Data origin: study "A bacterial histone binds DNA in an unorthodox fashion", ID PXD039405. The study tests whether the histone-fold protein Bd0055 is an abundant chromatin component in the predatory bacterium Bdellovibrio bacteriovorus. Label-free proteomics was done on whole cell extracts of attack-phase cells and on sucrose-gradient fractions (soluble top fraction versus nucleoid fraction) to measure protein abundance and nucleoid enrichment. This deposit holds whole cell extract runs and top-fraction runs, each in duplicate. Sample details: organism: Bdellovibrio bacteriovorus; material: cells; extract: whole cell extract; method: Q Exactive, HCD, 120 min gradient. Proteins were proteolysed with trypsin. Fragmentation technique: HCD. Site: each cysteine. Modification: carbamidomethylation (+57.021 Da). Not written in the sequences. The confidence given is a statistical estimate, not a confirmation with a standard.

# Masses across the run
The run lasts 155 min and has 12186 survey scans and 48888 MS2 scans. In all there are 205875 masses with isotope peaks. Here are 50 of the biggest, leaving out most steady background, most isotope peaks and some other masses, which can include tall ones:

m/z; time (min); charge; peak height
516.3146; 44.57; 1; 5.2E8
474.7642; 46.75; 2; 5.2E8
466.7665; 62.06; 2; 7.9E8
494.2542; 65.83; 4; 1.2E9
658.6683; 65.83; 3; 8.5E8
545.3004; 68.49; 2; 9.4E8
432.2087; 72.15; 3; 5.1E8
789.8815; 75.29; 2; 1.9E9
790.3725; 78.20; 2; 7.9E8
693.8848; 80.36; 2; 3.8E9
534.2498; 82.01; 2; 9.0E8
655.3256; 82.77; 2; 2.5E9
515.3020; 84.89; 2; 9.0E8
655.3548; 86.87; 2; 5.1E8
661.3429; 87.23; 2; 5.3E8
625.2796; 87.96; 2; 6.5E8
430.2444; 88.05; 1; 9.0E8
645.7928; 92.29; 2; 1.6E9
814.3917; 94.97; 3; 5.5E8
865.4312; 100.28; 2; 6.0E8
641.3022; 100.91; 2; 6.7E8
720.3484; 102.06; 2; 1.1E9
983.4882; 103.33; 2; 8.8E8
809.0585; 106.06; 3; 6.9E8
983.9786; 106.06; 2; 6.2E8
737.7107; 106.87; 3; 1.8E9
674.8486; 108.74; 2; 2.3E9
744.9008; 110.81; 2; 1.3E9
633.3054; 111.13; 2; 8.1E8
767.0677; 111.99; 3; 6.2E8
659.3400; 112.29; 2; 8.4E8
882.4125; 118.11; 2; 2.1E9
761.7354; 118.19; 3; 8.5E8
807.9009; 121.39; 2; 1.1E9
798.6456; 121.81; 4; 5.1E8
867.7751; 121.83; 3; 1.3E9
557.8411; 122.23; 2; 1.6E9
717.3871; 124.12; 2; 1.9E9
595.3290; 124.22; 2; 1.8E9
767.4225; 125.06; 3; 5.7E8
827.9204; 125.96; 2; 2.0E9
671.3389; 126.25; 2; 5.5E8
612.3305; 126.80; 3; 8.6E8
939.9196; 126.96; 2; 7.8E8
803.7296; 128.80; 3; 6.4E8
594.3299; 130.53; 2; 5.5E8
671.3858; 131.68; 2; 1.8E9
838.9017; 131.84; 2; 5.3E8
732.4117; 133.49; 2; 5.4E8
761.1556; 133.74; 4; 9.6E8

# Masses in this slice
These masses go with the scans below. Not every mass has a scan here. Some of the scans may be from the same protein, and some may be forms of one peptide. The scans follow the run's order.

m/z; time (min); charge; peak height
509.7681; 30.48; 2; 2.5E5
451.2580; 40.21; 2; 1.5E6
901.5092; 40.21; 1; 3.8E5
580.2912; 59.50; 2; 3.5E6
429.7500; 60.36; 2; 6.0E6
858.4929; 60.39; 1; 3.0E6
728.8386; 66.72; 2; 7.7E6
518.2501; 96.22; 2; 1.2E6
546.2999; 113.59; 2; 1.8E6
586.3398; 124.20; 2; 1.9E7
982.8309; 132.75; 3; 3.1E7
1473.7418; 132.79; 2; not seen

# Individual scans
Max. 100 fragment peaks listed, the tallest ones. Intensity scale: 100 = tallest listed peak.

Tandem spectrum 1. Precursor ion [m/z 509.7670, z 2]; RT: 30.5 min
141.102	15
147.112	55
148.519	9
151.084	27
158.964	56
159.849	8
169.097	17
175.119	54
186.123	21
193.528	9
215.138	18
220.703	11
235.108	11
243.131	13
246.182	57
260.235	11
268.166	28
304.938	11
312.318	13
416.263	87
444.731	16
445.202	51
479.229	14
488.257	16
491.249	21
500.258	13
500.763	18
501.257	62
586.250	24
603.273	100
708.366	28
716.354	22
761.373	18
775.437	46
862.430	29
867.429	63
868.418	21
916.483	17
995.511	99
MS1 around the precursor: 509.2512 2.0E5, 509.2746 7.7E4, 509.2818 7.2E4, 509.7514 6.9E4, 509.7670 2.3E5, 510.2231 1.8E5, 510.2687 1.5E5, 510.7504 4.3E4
Peptide call: RTTEDIQR - 98%
Labelled peaks:
* 175.119 = y1
* 416.263 = y3
* 761.373 = y6
* 862.430 = y7
* 603.273 = b5
* 716.354 = b6
* 586.250 = b5-NH3
* 500.763 = precursor-H2O++
* 501.257 = precursor-NH3++

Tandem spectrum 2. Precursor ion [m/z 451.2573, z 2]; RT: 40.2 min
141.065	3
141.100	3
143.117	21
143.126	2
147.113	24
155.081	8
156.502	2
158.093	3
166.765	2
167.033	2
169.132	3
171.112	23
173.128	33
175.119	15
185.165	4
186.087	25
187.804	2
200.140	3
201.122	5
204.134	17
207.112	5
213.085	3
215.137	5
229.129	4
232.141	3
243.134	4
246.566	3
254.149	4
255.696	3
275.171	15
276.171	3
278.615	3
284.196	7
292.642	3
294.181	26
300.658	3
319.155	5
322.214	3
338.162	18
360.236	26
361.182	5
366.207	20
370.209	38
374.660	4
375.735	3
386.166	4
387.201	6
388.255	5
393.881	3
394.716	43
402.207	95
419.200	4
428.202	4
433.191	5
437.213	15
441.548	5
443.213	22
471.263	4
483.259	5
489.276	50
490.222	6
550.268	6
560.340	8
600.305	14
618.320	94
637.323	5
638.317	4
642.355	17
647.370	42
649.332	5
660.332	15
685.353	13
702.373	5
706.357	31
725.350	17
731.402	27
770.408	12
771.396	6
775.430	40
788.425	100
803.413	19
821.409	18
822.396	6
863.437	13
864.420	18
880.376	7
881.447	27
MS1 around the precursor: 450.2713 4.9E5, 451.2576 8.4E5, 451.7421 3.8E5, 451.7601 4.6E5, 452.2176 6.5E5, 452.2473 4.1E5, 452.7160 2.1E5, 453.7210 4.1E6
Peptide call: LGLEEGRK - 99%
Labelled peaks:
* 147.113 = y1
* 360.236 = y3
* 489.276 = y4
* 618.320 = y5
* 731.402 = y6
* 366.207 = y6++
* 788.425 = y7
* 394.716 = y7++
* 171.112 = b2
* 284.196 = b3
* 471.263 = y4-H2O
* 600.305 = y5-H2O
* 300.658 = y5-H2O++
* 770.408 = y7-H2O
* 771.396 = y7-NH3
* 143.117 = a2
Probable second peptide in the scan: GAGASATLAGK (2+, m/z 452.25): b3 186.087, y2 204.134, y3 275.171, y4 388.255, y6 560.340, y7 647.370, y9 775.430

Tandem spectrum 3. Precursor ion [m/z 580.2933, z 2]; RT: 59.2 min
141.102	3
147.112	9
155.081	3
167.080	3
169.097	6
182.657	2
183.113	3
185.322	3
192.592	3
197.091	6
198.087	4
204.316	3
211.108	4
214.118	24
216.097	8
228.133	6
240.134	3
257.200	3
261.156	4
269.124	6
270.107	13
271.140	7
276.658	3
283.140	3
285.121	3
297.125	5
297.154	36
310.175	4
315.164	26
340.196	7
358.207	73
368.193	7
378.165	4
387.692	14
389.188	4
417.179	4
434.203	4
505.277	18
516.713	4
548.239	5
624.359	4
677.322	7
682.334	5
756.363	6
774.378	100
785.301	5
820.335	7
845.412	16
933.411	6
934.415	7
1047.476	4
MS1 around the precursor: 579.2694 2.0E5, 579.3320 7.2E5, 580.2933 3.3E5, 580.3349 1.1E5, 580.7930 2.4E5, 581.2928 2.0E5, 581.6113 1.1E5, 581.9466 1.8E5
Peptide call: VNTAPGDFPGGK - 99%
Labelled peaks:
* 147.112 = y1
* 261.156 = y3
* 358.207 = y4
* 505.277 = y5
* 677.322 = y7
* 774.378 = y8
* 387.692 = y8++
* 845.412 = y9
* 214.118 = b2
* 315.164 = b3
* 340.196 = y4-H2O
* 756.363 = y8-H2O
* 197.091 = b2-NH3
* 297.154 = b3-H2O
* 368.193 = b4-H2O
* 141.102 = internal AP-CO
* 155.081 = internal PG
* 169.097 = internal AP
* 198.087 = internal NT-H2O
* 216.097 = internal NT
* 270.107 = internal PGD

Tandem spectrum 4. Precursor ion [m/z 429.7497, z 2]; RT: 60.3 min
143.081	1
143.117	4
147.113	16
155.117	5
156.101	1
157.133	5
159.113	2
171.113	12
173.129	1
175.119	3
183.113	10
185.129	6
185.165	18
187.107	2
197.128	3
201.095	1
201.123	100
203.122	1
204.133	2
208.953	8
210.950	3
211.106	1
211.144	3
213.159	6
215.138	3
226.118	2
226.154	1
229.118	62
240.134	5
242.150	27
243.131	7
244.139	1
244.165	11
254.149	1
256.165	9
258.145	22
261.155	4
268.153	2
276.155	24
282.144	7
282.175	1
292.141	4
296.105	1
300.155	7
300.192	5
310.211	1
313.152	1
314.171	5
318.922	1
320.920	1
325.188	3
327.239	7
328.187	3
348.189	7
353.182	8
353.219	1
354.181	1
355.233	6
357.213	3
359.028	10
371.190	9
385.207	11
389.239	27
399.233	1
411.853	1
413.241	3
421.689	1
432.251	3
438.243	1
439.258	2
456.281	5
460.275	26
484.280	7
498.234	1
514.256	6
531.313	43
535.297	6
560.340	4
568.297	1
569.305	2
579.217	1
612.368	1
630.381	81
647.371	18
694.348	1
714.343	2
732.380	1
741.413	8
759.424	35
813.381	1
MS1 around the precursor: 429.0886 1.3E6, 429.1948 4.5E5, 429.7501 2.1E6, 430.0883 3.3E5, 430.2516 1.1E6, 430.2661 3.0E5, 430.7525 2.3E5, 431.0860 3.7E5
Peptide call: VEVAALEK - 99%
Labelled peaks:
* 147.113 = y1
* 276.155 = y2
* 389.239 = y3
* 460.275 = y4
* 531.313 = y5
* 630.381 = y6
* 759.424 = y7
* 229.118 = b2
* 328.187 = b3
* 258.145 = y2-H2O
* 612.368 = y6-H2O
* 741.413 = y7-H2O
* 211.106 = b2-H2O
* 201.123 = a2
* 300.192 = a3
* 143.081 = internal AA
* 143.117 = internal VA-CO
* 157.133 = internal AL-CO
* 171.113 = internal VA
* 185.129 = internal AL
* 215.138 = internal LE-CO
* 242.150 = internal VAA
* 243.131 = internal LE
* 256.165 = internal AAL
* 282.144 = internal EVA-H2O
* 300.155 = internal EVA
* 314.171 = internal ALE
* 355.233 = internal VAAL
* 371.190 = internal EVAA
* 385.207 = internal AALE

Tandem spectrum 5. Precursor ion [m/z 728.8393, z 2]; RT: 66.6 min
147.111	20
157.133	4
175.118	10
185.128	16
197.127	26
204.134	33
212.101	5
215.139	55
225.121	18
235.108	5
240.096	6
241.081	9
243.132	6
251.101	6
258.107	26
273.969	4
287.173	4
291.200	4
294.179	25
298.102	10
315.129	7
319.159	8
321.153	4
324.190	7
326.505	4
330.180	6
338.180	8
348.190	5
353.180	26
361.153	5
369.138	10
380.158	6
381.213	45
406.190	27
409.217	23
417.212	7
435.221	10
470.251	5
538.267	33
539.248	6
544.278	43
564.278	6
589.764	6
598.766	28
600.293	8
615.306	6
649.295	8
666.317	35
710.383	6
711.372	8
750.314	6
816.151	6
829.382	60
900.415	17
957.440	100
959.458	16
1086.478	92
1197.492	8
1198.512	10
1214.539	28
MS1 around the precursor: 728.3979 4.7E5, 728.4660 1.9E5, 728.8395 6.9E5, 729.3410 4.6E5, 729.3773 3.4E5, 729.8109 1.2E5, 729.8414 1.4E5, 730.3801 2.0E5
Peptide call: EIQEGAYQEAYR - 99%
Labelled peaks:
* 175.118 = y1
* 338.180 = y2
* 409.217 = y3
* 666.317 = y5
* 829.382 = y6
* 900.415 = y7
* 957.440 = y8
* 1086.478 = y9
* 1214.539 = y10
* 243.132 = b2
* 321.153 = y2-NH3
* 649.295 = y5-NH3
* 406.190 = y6-H2O++
* 598.766 = y10-H2O++
* 225.121 = b2-H2O
* 353.180 = b3-H2O
* 539.248 = b5-H2O
* 215.139 = a2
* 235.108 = internal AY
* 240.096 = internal QE-H2O
* 258.107 = internal QE
* 315.129 = internal QEG

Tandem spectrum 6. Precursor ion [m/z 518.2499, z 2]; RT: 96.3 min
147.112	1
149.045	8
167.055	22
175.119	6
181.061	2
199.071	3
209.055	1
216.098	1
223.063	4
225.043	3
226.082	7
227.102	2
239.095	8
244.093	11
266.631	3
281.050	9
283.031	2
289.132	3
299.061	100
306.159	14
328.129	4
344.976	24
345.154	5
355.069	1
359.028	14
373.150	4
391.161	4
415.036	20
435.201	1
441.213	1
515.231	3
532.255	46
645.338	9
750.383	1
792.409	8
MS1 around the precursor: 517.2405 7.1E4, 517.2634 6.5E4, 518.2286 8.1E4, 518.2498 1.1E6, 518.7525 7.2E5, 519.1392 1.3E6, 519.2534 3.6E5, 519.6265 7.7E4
Peptide call: ENFLPEMR - 99%
Labelled peaks:
* 175.119 = y1
* 306.159 = y2
* 435.201 = y3
* 532.255 = y4
* 266.631 = y4++
* 645.338 = y5
* 792.409 = y6
* 244.093 = b2
* 391.161 = b3
* 289.132 = y2-NH3
* 515.231 = y4-NH3
* 226.082 = b2-H2O
* 373.150 = b3-H2O
* 216.098 = a2

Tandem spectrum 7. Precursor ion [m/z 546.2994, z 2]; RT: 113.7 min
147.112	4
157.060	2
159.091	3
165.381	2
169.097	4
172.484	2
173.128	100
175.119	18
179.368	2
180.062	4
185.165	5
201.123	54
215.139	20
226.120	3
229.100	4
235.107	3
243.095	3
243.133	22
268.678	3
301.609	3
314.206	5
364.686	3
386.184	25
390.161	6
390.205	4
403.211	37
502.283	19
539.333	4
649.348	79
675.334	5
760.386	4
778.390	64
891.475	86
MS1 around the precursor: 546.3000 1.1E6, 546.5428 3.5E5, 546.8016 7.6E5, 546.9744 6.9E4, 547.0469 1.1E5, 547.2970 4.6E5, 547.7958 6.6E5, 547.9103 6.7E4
Peptide call: TVLEFVPMR - 99%
Labelled peaks:
* 175.119 = y1
* 403.211 = y3
* 502.283 = y4
* 649.348 = y5
* 778.390 = y6
* 891.475 = y7
* 201.123 = b2
* 314.206 = b3
* 386.184 = y3-NH3
* 243.133 = y4-NH3++
* 760.386 = y6-H2O
* 173.128 = a2
* 229.100 = internal PM

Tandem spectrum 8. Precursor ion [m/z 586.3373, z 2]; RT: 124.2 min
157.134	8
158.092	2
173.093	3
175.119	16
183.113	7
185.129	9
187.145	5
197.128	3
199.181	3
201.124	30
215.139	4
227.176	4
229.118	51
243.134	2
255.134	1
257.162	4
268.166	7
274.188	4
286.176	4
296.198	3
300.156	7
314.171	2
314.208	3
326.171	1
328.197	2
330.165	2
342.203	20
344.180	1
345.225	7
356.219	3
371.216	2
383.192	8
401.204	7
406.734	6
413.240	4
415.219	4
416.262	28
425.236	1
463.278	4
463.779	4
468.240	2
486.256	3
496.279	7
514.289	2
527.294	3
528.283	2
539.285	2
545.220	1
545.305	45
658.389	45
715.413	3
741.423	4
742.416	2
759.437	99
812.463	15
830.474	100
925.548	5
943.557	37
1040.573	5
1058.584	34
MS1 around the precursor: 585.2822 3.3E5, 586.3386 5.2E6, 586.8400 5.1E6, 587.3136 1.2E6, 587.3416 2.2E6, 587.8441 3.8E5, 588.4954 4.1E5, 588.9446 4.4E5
Peptide call: IDIATLEAAVR - 99%
Labelled peaks:
* 175.119 = y1
* 274.188 = y2
* 345.225 = y3
* 416.262 = y4
* 545.305 = y5
* 658.389 = y6
* 759.437 = y7
* 830.474 = y8
* 943.557 = y9
* 1058.584 = y10
* 229.118 = b2
* 342.203 = b3
* 413.240 = b4
* 514.289 = b5
* 158.092 = y1-NH3
* 257.162 = y2-NH3
* 328.197 = y3-NH3
* 527.294 = y5-H2O
* 528.283 = y5-NH3
* 741.423 = y7-H2O
* 742.416 = y7-NH3
* 371.216 = y7-H2O++
* 812.463 = y8-H2O
* 406.734 = y8-H2O++
* 925.548 = y9-H2O
* 463.278 = y9-H2O++
* 1040.573 = y10-H2O
* 496.279 = b5-H2O
* 201.124 = a2
* 314.208 = a3
* 157.134 = internal IA-CO
* 173.093 = internal AT
* 185.129 = internal IA
* 187.145 = internal TL-CO
* 197.128 = internal TL-H2O
* 215.139 = internal TL
* 243.134 = internal LE
* 268.166 = internal IAT-H2O
* 286.176 = internal IAT
* 300.156 = internal DIA
* 314.171 = internal LEA
* 326.171 = internal TLE-H2O
* 344.180 = internal TLE
* 401.204 = internal DIAT
* 415.219 = internal ATLE
* 463.779 = y9-H2O++ M+1

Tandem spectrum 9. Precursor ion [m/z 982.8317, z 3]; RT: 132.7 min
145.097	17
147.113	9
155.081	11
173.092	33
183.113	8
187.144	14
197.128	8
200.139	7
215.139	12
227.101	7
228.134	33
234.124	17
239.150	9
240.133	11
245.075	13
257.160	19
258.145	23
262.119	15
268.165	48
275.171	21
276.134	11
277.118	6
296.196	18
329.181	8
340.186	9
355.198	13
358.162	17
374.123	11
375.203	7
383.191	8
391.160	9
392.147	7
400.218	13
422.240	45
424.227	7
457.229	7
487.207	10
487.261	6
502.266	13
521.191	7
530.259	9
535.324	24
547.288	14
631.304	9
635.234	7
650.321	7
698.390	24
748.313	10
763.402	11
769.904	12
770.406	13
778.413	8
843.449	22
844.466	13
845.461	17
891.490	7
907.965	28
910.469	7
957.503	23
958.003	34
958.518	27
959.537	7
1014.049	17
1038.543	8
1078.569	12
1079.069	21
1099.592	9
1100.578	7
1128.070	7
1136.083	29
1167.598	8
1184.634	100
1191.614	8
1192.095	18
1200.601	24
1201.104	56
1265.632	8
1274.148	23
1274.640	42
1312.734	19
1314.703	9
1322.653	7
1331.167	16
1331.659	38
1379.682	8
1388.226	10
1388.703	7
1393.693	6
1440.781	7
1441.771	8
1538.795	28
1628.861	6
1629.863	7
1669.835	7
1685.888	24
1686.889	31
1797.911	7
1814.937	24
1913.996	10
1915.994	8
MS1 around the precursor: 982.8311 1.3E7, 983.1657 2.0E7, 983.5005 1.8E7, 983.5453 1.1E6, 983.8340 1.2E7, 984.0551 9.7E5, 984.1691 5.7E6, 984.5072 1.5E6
Peptide call: ATLNFEDELVEGSTQKPELFYLFQK - 99%
Labelled peaks:
* 147.113 = y1
* 275.171 = y2
* 422.240 = y3
* 535.324 = y4
* 268.165 = y4++
* 698.390 = y5
* 845.461 = y6
* 1184.634 = y9
* 1312.734 = y10
* 1440.781 = y11
* 1628.861 = y13
* 1685.888 = y14
* 843.449 = y14++
* 1814.937 = y15
* 907.965 = y15++
* 1913.996 = y16
* 957.503 = y16++
* 1014.049 = y17++
* 1078.569 = y18++
* 1136.083 = y19++
* 1200.601 = y20++
* 1274.148 = y21++
* 1331.167 = y22++
* 173.092 = b2
* 400.218 = b4
* 547.288 = b5
* 257.160 = y2-H2O
* 258.145 = y2-NH3
* 1167.598 = y9-NH3
* 1797.911 = y15-NH3
* 1192.095 = y20-NH3++
* 1265.632 = y21-NH3++
* 1322.653 = y22-NH3++
* 155.081 = b2-H2O
* 383.191 = b4-NH3
* 530.259 = b5-NH3
* 145.097 = a2
* 187.144 = internal TL-CO
* 197.128 = internal TL-H2O
* 200.139 = internal LN-CO
* 215.139 = internal TL
* 227.101 = internal PE
* 228.134 = internal LN
* 234.124 = internal NF-CO
* 245.075 = internal ED
* 262.119 = internal NF
* 276.134 = internal FQ
* 277.118 = internal FE
* 329.181 = internal TLN
* 340.186 = internal PEL
* 355.198 = internal KPE
* 358.162 = internal DEL
* 375.203 = internal LNF
* 391.160 = internal NFE
* 392.147 = internal FED
* 457.229 = internal DELV
* 487.207 = internal EDEL
* 521.191 = internal FEDE
* 650.321 = internal PELFY
* 763.402 = internal PELFYL
* 958.003 = y16++ M+1
* 1079.069 = y18++ M+1
* 1201.104 = y20++ M+1
* 1274.640 = y21++ M+1
* 1331.659 = y22++ M+1
* 1629.863 = y13 M+1
* 1686.889 = y14 M+1

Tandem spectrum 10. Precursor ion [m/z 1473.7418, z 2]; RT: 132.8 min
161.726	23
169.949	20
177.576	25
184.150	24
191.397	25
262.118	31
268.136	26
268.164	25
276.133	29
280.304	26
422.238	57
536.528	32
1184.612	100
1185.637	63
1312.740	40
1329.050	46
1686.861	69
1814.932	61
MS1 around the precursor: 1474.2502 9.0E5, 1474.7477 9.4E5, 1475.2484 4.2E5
Same neutral mass as scan 9, at another charge and at about the same time. Recurring here: that scan's y3, y9, y10 and y15.
Peptide call: ATLNFEDELVEGSTQKPELFYLFQK - 60%
Labelled peaks:
* 422.238 = y3
* 1184.612 = y9
* 1312.740 = y10
* 1814.932 = y15
* 268.164 = b3-H2O

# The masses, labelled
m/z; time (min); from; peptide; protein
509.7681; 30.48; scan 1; RTTEDIQR; Uncharacterized protein (A0A1Z3NB28)
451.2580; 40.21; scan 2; LGLEEGRK; fliH
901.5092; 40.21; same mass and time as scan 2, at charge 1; LGLEEGRK; fliH
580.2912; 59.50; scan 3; VNTAPGDFPGGK; PhnB-like domain-containing protein (Q6MLW9)
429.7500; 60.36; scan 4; VEVAALEK; fliH
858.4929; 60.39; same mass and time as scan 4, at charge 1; VEVAALEK; fliH
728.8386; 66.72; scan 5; EIQEGAYQEAYR; fliH
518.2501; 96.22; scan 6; ENFLPEMR; Uncharacterized protein (A0A1Z3NB28)
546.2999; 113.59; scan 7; TVLEFVPMR; fliH
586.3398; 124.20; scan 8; IDIATLEAAVR; PhnB-like domain-containing protein (Q6MLW9)
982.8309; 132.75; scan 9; ATLNFEDELVEGSTQKPELFYLFQK; Uncharacterized protein (A0A1Z3NB28)
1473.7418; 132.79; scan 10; ATLNFEDELVEGSTQKPELFYLFQK (uncertain); Uncharacterized protein (A0A1Z3NB28), if the peptide is right

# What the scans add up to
- Scans 1, 6 and 9: 3 peptides of Uncharacterized protein (B9G79_14335, A0A1Z3NB28). These scans cover residues 38-62 and 75-90 of its 95 residues. Scan 10 may belong here too.
- Scans 2, 4, 5 and 7: 4 peptides of Flagellar assembly protein FliH (fliH, Q6MHY2). These scans cover residues 20-28, 74-81 and 84-103 of its 261 residues.
- Scans 3 and 8: 2 peptides of PhnB-like domain-containing protein (Bd1884, Q6MLW9). These scans cover residues 34-45 and 148-158 of its 159 residues.